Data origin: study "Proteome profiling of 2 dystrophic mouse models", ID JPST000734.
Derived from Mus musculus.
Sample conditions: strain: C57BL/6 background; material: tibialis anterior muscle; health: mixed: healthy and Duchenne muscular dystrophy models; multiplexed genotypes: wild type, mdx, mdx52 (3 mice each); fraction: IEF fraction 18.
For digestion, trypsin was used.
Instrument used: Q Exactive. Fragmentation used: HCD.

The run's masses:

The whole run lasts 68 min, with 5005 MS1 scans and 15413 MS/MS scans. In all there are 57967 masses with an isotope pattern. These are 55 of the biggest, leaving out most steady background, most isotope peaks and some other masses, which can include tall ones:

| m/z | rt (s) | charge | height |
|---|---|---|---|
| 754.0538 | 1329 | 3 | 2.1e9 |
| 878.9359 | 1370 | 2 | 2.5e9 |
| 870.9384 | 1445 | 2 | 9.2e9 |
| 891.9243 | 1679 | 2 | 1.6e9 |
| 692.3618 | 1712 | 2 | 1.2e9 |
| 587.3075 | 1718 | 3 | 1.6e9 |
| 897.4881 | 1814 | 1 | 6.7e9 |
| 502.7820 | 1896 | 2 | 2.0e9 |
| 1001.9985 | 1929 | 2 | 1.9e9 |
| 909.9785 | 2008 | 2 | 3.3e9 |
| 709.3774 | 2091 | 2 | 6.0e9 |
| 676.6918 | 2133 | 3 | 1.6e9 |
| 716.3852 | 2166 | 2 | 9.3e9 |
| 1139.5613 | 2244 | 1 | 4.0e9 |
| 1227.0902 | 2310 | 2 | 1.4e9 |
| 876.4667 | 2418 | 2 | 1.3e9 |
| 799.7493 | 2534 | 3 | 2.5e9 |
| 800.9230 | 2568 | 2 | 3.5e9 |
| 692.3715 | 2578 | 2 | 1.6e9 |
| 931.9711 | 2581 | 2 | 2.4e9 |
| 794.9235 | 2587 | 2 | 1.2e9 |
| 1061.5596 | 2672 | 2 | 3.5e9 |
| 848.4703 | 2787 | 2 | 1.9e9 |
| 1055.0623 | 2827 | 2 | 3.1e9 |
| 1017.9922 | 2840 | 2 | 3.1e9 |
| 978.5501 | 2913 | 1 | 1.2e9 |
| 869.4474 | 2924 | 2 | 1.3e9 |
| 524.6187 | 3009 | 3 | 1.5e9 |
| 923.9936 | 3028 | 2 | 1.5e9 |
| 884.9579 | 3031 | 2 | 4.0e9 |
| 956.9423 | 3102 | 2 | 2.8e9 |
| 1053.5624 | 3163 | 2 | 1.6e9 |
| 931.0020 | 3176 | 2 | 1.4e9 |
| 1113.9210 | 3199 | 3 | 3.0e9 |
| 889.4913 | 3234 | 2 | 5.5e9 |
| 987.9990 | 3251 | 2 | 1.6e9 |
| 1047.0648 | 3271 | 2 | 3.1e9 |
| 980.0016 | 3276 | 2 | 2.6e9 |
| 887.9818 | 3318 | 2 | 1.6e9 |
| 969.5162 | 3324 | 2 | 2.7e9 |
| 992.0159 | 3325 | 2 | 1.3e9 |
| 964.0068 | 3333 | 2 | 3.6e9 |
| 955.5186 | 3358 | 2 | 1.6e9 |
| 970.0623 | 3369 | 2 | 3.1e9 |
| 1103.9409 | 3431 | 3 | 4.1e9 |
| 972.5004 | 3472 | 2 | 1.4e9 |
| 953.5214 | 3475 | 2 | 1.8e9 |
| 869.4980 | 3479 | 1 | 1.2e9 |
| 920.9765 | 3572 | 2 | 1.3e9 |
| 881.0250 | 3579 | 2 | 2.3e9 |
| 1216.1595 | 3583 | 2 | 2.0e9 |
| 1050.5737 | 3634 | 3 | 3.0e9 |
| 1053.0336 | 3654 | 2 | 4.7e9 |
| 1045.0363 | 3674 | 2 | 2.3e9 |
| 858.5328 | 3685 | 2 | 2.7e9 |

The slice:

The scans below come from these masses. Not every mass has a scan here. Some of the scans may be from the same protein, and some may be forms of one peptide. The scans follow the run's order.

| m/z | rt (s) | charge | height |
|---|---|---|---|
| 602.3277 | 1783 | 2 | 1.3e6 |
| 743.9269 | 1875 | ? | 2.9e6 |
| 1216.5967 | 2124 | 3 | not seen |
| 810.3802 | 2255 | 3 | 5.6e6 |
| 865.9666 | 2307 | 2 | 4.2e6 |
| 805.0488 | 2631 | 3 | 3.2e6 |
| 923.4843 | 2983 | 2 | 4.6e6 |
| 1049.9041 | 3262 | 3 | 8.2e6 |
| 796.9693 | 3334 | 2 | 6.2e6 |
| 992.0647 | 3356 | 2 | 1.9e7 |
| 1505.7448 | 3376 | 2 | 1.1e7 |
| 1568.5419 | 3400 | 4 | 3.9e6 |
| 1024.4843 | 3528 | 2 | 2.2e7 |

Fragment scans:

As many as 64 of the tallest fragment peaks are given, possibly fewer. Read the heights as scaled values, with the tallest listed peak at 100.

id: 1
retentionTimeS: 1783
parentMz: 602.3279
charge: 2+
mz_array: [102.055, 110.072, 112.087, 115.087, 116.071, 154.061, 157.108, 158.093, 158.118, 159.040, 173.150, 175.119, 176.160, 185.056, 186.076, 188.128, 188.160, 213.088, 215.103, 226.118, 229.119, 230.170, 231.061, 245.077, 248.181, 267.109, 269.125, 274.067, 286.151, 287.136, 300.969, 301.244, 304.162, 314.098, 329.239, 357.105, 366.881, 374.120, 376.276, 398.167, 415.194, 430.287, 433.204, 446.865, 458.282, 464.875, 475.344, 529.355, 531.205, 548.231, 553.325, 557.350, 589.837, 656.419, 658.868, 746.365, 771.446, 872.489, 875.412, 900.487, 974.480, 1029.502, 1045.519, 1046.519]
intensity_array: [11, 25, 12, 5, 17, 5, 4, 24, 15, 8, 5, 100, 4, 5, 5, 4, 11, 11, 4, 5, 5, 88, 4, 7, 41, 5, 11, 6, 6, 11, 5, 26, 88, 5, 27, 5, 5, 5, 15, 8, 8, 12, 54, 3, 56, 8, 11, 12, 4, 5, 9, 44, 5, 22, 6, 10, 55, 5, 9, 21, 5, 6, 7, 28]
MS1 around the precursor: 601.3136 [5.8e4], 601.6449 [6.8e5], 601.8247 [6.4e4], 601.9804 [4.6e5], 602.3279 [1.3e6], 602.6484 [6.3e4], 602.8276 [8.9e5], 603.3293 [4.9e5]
Candidate: [TMT6plex]-VEVVDEER - almost certain
Fragment annotation: 102.055: imm. E, 112.087: imm. R-NH3, 157.108: y1-H2O, 158.093: y1-NH3, 175.119: y1, 215.103: internal VD, 229.119: internal EV, 230.170: cleaved tag, 245.077: internal DE, 286.151: y2-H2O, 287.136: y2-NH3, 301.244: a1, 304.162: y2, 329.239: b1, 374.120: internal DEE, 415.194: y3-H2O, 430.287: a2, 433.204: y3, 458.282: b2, 529.355: a3, 531.205: y4-NH3, 548.231: y4, 557.350: b3, 656.419: b4, 746.365: y6, 771.446: b5, 872.489: a6, 875.412: y7, 900.487: b6

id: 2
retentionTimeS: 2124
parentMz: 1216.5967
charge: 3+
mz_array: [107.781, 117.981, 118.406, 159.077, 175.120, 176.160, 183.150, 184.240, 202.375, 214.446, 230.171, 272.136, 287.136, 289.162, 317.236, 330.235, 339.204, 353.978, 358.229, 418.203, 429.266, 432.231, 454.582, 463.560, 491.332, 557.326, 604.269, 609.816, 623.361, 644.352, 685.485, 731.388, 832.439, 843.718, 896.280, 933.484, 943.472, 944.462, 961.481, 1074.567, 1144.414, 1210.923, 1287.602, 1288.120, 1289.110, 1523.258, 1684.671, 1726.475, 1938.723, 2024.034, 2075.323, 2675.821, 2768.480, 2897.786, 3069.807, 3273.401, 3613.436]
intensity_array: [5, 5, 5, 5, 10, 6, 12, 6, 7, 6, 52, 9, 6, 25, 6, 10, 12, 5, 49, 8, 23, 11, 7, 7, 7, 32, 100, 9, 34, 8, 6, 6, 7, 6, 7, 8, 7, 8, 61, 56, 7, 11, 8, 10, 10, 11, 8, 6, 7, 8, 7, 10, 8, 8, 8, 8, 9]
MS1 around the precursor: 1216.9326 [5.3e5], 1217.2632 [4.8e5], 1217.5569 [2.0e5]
Candidate: [TMT6plex]-QAQSSTEIPLQAESGQGTEEEAAK[TMT6plex]DGEENR - highly likely
Fragment annotation: 159.077: internal GT, 175.120: y1, 230.171: cleaved tag, 272.136: y2-NH3, 287.136: internal AQS, 289.162: y2, 330.235: a1, 339.204: internal PLQ, 358.229: b1, 418.203: y3, 429.266: b2, 557.326: b3, 604.269: y5, 609.816: y9++, 644.352: b4, 731.388: b5, 832.439: b6, 933.484: a7, 943.472: b7-H2O, 944.462: b7-NH3, 961.481: b7, 1074.567: b8, 1210.923: precursor-NH3+++, 1287.602: y22++

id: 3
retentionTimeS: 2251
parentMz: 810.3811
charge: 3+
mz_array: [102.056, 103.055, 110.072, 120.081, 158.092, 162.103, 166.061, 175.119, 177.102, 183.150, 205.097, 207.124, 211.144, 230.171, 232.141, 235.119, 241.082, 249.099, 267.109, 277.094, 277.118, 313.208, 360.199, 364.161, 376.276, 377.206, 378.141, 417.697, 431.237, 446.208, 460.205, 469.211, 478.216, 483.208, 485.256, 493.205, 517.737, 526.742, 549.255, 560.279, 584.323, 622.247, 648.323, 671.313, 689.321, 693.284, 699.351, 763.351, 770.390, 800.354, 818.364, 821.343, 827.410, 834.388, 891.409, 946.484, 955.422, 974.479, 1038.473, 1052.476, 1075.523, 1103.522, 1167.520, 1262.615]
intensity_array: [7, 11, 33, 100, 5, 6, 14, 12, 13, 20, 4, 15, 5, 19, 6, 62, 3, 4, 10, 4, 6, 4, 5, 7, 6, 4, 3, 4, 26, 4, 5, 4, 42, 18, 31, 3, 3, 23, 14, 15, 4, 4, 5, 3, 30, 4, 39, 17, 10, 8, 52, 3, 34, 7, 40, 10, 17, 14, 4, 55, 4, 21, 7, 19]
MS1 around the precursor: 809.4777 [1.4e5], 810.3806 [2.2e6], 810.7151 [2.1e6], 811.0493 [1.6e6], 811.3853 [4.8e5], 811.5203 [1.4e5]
Candidate: [TMT6plex]-M[Oxidation]GDVDAGFEPLPHEEEAQGR - almost certain
Fragment annotation: 102.056: imm. E, 110.072: imm. H, 120.081: imm. F, 158.092: y1-NH3, 175.119: y1, 177.102: internal GF-CO, 183.150: internal PL-CO, 205.097: internal GF, 207.124: internal PH-CO, 211.144: internal PL, 230.171: cleaved tag, 232.141: y2, 235.119: internal PH, 249.099: internal HE-H2O, 267.109: internal HE, 277.118: internal FE, 360.199: y3, 364.161: internal PHE, 377.206: b1, 431.237: y4, 469.211: y8-H2O++, 478.216: y8++, 485.256: b3-CH4SO, 493.205: internal PHEE, 517.737: y9-H2O++, 526.742: y9++, 549.255: b3, 560.279: y5, 584.323: b4-CH4SO, 622.247: internal PHEEE, 648.323: b4, 671.313: y6-H2O, 689.321: y6, 693.284: internal PHEEEA, 699.351: b5-CH4SO, 763.351: b5, 770.390: b6-CH4SO, 800.354: y7-H2O, 818.364: y7, 827.410: b7-CH4SO, 834.388: b6, 891.409: b7, 955.422: y8, 974.479: b8-CH4SO, 1038.473: b8, 1052.476: y9, 1103.522: b9-CH4SO, 1167.520: b9, 1262.615: y11

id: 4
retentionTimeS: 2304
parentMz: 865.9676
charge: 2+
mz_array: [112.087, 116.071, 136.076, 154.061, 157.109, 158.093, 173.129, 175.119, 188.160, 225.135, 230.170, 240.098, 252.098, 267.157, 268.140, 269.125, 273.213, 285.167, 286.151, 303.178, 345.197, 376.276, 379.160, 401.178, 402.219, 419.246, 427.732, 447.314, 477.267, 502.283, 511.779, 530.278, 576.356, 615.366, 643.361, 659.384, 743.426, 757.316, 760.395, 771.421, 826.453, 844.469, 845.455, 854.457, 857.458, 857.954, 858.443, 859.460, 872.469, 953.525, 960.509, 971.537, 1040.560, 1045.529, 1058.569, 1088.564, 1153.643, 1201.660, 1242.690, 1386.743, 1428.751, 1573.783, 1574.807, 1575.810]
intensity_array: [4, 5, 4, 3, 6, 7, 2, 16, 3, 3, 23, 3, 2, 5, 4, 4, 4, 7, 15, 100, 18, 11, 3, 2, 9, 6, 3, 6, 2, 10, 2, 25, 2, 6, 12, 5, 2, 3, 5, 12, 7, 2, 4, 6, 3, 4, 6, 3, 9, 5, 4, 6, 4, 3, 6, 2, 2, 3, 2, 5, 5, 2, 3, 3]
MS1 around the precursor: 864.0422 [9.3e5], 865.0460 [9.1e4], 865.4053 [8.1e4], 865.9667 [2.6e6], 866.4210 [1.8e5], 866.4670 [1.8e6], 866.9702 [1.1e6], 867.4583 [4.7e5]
Candidate: [TMT6plex]-DGQLQTVSLAADQR - almost certain
Fragment annotation: 112.087: imm. R-NH3, 157.109: y1-H2O, 158.093: y1-NH3, 175.119: y1, 230.170: cleaved tag, 285.167: y2-H2O, 286.151: y2-NH3, 303.178: y2, 345.197: b1, 401.178: y3-NH3, 402.219: b2, 502.283: a3, 530.278: b3, 615.366: a4, 643.361: b4, 743.426: a5, 760.395: y7, 771.421: b5, 844.469: a6, 854.457: b6-H2O, 857.458: precursor-NH3++, 857.954: precursor-NH3++ isotope, 859.460: y8, 872.469: b6, 953.525: b7-H2O, 960.509: y9, 971.537: b7, 1040.560: b8-H2O, 1058.569: b8, 1088.564: y10, 1153.643: b9-H2O, 1201.660: y11, 1242.690: b10, 1386.743: y13, 1428.751: b12

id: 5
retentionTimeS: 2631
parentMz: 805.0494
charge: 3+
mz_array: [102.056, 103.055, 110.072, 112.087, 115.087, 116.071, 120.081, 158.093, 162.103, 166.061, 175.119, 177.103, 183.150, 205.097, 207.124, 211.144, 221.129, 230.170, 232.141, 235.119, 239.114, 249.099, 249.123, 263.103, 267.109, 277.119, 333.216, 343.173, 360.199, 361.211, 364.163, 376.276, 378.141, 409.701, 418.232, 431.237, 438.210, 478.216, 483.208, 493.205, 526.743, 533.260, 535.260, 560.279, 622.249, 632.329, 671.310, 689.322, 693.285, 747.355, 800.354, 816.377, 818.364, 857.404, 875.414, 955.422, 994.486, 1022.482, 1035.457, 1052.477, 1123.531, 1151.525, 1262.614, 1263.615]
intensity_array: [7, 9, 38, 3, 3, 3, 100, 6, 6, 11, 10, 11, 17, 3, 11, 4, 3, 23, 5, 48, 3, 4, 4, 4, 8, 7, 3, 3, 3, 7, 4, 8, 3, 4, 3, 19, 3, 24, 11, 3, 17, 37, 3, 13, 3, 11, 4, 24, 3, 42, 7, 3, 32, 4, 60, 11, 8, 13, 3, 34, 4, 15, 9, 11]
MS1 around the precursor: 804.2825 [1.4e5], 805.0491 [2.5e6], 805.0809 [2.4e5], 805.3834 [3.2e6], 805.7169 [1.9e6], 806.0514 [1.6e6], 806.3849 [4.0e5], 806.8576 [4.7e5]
Compared with scan 3, the neutral mass is about 16.00 Da lighter. Recurring here: that scan's y5, y6, y7, y8, y8++, y9, y9++ and y11. Shifted by that mass: that scan's b1 to 361.211, b3 to 533.260, b4 to 632.329, b5 to 747.355, b7 to 875.414.
Candidate: [TMT6plex]-MGDVDAGFEPLPHEEEAQGR - almost certain
Fragment annotation: 102.056: imm. E, 110.072: imm. H, 112.087: imm. R-NH3, 120.081: imm. F, 158.093: y1-NH3, 175.119: y1, 177.103: internal GF-CO, 183.150: internal PL-CO, 205.097: internal GF, 207.124: internal PH-CO, 211.144: internal PL, 230.170: cleaved tag, 232.141: y2, 235.119: internal PH, 239.114: internal HE-CO, 249.099: internal HE-H2O, 249.123: internal FE-CO, 267.109: internal HE, 277.119: internal FE, 333.216: a1, 343.173: y3-NH3, 360.199: y3, 361.211: b1, 364.163: internal PHE, 418.232: b2, 431.237: y4, 478.216: y8++, 493.205: internal PHEE, 526.743: y9++, 533.260: b3, 560.279: y5, 622.249: internal PHEEE, 632.329: b4, 671.310: y6-H2O, 689.322: y6, 693.285: internal PHEEEA, 747.355: b5, 800.354: y7-H2O, 818.364: y7, 857.404: b7-H2O, 875.414: b7, 955.422: y8, 994.486: a8, 1022.482: b8, 1035.457: y9-NH3, 1052.477: y9, 1123.531: a9, 1151.525: b9, 1262.614: y11, 1263.615: y11 isotope

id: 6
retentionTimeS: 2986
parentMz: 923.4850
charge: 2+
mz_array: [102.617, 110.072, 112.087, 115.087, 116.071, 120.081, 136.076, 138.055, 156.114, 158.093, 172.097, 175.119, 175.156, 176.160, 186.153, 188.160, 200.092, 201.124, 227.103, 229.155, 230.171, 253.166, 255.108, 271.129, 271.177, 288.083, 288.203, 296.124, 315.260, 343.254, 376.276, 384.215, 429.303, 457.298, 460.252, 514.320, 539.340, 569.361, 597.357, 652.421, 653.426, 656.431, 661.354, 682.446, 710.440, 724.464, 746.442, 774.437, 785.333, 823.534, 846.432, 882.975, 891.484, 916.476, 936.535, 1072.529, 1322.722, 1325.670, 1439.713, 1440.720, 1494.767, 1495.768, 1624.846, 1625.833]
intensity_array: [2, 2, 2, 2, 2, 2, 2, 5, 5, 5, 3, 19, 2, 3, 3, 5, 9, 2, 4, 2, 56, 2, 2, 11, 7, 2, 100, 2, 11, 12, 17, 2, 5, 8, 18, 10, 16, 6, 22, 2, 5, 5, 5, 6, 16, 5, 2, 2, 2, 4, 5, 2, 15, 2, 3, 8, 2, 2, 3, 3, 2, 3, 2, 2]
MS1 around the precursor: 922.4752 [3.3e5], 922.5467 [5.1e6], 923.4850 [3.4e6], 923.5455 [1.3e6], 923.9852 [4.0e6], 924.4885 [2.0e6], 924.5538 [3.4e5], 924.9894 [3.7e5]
Candidate: [TMT6plex]-INGM[Oxidation]IPESLADGDLR - almost certain
Fragment annotation: 112.087: imm. R-NH3, 158.093: y1-NH3, 175.119: y1, 201.124: internal SL, 227.103: internal PE, 230.171: cleaved tag, 271.177: y2-NH3, 288.083: internal DGD, 288.203: y2, 315.260: a1, 343.254: b1, 429.303: a2, 457.298: b2, 460.252: y4, 514.320: b3, 597.357: b4-CH4SO, 661.354: b4, 710.440: b5-CH4SO, 746.442: a5, 774.437: b5, 846.432: y8, 891.484: precursor-CH4SO++, 936.535: b7-CH4SO, 1072.529: y10, 1322.722: b11-CH4SO, 1325.670: y13-CH4SO, 1439.713: y14-CH4SO, 1440.720: y14-CH4SO isotope, 1494.767: b13-CH4SO, 1495.768: b13-CH4SO isotope

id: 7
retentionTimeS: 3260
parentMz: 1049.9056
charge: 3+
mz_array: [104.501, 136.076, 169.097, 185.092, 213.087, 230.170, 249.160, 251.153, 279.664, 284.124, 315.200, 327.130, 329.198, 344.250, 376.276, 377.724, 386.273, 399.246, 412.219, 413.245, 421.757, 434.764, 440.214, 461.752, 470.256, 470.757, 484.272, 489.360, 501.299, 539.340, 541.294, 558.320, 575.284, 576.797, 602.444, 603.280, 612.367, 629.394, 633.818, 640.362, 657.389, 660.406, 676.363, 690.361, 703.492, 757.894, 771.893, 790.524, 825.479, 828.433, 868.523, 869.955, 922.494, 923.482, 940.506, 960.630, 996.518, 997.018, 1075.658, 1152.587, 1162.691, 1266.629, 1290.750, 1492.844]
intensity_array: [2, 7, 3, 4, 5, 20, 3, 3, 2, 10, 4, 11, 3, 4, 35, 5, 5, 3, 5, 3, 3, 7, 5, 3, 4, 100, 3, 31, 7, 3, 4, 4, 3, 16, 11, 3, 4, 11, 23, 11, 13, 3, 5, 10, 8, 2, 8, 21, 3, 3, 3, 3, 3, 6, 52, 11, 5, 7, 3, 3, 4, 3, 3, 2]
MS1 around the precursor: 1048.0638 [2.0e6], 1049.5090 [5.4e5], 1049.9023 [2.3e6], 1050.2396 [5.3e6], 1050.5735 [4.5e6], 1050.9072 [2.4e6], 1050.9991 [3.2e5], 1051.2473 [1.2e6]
Candidate: [TMT6plex]-RDGVPADPDNIYLTTGASDGISTILK[TMT6plex] - almost certain
Fragment annotation: 136.076: imm. Y, 169.097: internal PA, 185.092: internal DP-CO, 213.087: internal DP, 230.170: cleaved tag, 251.153: b2++, 279.664: b3++, 284.124: internal PAD, 327.130: internal PDN, 329.198: b4++, 376.276: y1, 377.724: b5++, 386.273: b1, 413.245: b6++, 440.214: internal PDNI, 461.752: b7-H2O++, 470.757: b7++, 484.272: b2-NH3, 489.360: y2, 501.299: b2, 541.294: b3-NH3, 558.320: b3, 576.797: b9++, 602.444: y3, 603.280: internal PDNIY, 629.394: a4, 633.818: b10++, 640.362: b4-NH3, 657.389: b4, 690.361: b11++, 703.492: y4, 771.893: b12++, 790.524: y5, 825.479: b6, 828.433: b13++, 869.955: b14-H2O++, 922.494: b7-H2O, 923.482: b7-NH3, 940.506: b7, 960.630: y7, 1075.658: y8, 1152.587: b9, 1162.691: y9, 1266.629: b10, 1290.750: y11, 1492.844: y13

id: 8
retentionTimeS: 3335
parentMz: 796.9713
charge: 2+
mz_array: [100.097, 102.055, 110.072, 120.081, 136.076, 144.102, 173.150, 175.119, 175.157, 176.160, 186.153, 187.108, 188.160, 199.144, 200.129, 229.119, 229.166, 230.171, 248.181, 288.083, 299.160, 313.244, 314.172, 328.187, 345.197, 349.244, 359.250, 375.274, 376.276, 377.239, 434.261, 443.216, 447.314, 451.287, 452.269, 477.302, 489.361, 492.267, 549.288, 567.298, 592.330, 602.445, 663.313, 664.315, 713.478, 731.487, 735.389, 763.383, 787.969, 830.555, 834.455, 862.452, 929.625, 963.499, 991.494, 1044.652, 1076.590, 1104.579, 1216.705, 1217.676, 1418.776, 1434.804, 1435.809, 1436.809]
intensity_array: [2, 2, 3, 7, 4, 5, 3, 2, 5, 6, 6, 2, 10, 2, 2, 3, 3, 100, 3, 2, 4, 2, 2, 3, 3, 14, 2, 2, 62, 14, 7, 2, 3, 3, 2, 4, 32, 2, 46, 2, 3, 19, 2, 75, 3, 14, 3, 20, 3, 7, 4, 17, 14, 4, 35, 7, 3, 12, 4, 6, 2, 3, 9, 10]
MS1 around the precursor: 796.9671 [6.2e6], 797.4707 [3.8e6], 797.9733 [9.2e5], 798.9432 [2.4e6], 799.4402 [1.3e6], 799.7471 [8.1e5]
Candidate: [TMT6plex]-FGDDVVEIIK[TMT6plex] - almost certain
Fragment annotation: 102.055: imm. E, 120.081: imm. F, 199.144: internal VV, 229.119: internal VE, 230.171: cleaved tag, 288.083: internal GDD, 314.172: internal DVV, 328.187: internal VVE, 349.244: a1, 359.250: y1-NH3, 376.276: y1, 377.239: b1, 434.261: b2, 443.216: internal DVVE, 489.361: y2, 549.288: b3, 602.445: y3, 664.315: b4, 713.478: y4-H2O, 731.487: y4, 735.389: a5, 763.383: b5, 787.969: precursor-H2O++, 830.555: y5, 834.455: a6, 862.452: b6, 929.625: y6, 963.499: a7, 991.494: b7, 1044.652: y7, 1076.590: a8, 1104.579: b8, 1216.705: y9

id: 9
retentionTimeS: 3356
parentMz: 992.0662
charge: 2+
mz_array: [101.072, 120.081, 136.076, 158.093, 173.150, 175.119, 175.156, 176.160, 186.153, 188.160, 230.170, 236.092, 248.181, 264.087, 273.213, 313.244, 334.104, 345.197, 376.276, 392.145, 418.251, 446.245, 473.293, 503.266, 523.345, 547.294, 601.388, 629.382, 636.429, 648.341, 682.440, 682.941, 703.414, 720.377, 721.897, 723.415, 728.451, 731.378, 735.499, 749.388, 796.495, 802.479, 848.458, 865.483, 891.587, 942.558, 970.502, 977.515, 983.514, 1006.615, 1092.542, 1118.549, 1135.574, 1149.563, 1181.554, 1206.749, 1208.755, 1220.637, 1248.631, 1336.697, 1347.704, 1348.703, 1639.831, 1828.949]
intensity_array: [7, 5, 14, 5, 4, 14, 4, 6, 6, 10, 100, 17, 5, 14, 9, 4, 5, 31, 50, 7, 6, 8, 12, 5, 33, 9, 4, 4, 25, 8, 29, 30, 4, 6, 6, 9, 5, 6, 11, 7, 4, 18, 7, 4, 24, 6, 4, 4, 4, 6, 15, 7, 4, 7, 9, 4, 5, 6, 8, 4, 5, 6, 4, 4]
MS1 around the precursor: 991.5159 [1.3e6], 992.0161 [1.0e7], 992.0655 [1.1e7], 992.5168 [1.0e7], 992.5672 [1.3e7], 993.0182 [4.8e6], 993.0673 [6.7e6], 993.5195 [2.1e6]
Candidate: [TMT6plex]-YQLDK[Succinyl]DGVVLFK[TMT6plex] - highly likely
Fragment annotation: 101.072: imm. Q, 120.081: imm. F, 136.076: imm. Y, 230.170: cleaved tag, 376.276: y1, 523.345: y2, 636.429: y3, 721.897: b10-H2O++, 723.415: y10-NH3++, 735.499: y4, 891.587: y6, 977.515: b5, 1006.615: y7, 1092.542: b6, 1149.563: b7, 1220.637: a8, 1248.631: b8, 1347.704: b9, 1348.703: b9 isotope

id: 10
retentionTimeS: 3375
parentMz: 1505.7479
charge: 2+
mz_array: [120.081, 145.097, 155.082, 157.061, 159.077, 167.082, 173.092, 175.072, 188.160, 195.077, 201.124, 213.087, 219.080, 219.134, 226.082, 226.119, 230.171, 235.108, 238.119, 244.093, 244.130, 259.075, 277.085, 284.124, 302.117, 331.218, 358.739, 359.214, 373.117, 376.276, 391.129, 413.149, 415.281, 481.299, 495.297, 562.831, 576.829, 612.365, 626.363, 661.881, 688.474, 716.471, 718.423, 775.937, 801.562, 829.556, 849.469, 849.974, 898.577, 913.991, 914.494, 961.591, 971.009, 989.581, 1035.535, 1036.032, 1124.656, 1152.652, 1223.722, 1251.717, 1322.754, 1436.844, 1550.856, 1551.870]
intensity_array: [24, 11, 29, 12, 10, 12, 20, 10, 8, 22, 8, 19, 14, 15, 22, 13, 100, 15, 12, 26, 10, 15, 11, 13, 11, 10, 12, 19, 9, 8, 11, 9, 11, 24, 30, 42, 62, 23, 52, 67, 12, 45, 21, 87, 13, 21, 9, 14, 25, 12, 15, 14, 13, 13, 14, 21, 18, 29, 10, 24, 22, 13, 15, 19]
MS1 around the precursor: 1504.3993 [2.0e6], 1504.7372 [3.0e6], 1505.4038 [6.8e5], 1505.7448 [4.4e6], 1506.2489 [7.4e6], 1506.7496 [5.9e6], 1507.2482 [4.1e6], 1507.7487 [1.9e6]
Candidate: [TMT6plex]-EK[TMT6plex]LC[Carbamidomethyl]YVALDFENEM[Oxidation]ATAASSSSL - almost certain
Fragment annotation: 120.081: imm. F, 201.124: y2-H2O, 219.134: y2, 226.119: internal ATA-H2O, 230.171: cleaved tag, 244.130: internal ATA, 331.218: a1, 359.214: b1, 373.117: internal NEM[Oxidation]-H2O, 391.129: internal NEM[Oxidation], 688.474: a2, 716.471: b2, 801.562: a3, 829.556: b3, 913.991: b11++, 914.494: b11++ isotope, 961.591: a4, 971.009: b12++, 989.581: b4, 1035.535: b13++, 1036.032: b13++ isotope, 1124.656: a5, 1152.652: b5, 1223.722: a6, 1251.717: b6, 1322.754: b7, 1550.856: b9, 1551.870: b9 isotope

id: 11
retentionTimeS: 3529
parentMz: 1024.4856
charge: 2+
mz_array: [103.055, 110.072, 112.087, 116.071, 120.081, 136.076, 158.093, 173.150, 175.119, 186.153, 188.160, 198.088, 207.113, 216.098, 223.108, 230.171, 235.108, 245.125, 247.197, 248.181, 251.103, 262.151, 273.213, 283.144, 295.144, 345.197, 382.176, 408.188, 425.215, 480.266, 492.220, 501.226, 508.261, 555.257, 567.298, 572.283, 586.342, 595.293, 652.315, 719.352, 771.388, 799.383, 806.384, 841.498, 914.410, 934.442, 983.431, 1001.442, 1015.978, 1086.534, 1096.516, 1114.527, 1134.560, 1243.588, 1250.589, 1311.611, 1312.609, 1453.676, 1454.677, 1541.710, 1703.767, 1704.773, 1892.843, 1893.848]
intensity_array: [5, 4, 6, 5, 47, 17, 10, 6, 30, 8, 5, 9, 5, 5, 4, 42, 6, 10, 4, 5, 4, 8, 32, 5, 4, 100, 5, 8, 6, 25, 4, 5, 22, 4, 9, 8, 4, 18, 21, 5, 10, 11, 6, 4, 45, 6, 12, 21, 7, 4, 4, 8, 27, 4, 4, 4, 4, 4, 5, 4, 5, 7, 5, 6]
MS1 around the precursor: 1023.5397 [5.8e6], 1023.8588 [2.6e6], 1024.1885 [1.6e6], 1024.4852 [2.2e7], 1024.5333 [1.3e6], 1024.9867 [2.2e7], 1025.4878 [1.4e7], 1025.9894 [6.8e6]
Candidate: [TMT6plex]-DYSGFDSIQSFFYSR - almost certain
Fragment annotation: 112.087: imm. R-NH3, 120.081: imm. F, 136.076: imm. Y, 158.093: y1-NH3, 175.119: y1, 198.088: internal QS-H2O, 207.113: internal SF-CO, 216.098: internal QS, 223.108: internal YS-CO, 230.171: cleaved tag, 235.108: internal SF, 245.125: y2-NH3, 251.103: internal YS, 262.151: y2, 295.144: internal FF, 345.197: b1, 382.176: internal SFF, 408.188: y3-NH3, 425.215: y3, 480.266: a2, 508.261: b2, 555.257: y4-NH3, 567.298: a3, 572.283: y4, 595.293: b3, 652.315: b4, 719.352: y5, 771.388: a5, 799.383: b5, 806.384: y6, 914.410: b6, 934.442: y7, 983.431: b7-H2O, 1001.442: b7, 1015.978: precursor-NH3++, 1086.534: a8, 1096.516: b8-H2O, 1114.527: b8, 1134.560: y9, 1311.611: b10-H2O, 1312.609: b10-H2O isotope, 1453.676: y12, 1454.677: y12 isotope, 1703.767: y14, 1704.773: y14 isotope

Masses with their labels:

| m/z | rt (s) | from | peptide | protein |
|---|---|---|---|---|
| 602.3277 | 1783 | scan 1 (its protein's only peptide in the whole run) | [TMT6plex]-VEVVDEER | Tnni1 (rests on one peptide) |
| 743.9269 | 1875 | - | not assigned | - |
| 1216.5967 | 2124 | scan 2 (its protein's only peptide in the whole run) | [TMT6plex]-QAQSSTEIPLQAESGQGTEEEAAK[TMT6plex]DGEENR | Akap12 (rests on one peptide) |
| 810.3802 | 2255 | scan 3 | [TMT6plex]-M[Oxidation]GDVDAGFEPLPHEEEAQGR | Hmcn2 |
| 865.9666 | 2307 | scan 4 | [TMT6plex]-DGQLQTVSLAADQR | Tnxb |
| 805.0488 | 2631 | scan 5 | [TMT6plex]-MGDVDAGFEPLPHEEEAQGR | Hmcn2 |
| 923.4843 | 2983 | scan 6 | [TMT6plex]-INGM[Oxidation]IPESLADGDLR | Hmcn2 |
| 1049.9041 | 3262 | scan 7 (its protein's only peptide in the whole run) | [TMT6plex]-RDGVPADPDNIYLTTGASDGISTILK[TMT6plex] | Gpt2 (rests on one peptide) |
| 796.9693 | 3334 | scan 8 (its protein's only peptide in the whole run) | [TMT6plex]-FGDDVVEIIK[TMT6plex] | Dock6 (rests on one peptide) |
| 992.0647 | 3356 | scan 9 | [TMT6plex]-YQLDK[Succinyl]DGVVLFK[TMT6plex] | P4hb |
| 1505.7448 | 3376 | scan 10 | [TMT6plex]-EK[TMT6plex]LC[Carbamidomethyl]YVALDFENEM[Oxidation]ATAASSSSL | Acta1 (or a close relative) |
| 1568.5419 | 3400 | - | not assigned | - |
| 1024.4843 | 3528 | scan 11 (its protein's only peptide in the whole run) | [TMT6plex]-DYSGFDSIQSFFYSR | Amd1 (or a close relative) (rests on one peptide) |

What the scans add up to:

- Scans 3, 5 and 6: 2 peptides of Hemicentin-2 (Hmcn2, A2AJ76). These scans cover residues 2770-2789 and 4551-4565 of its 5100 residues.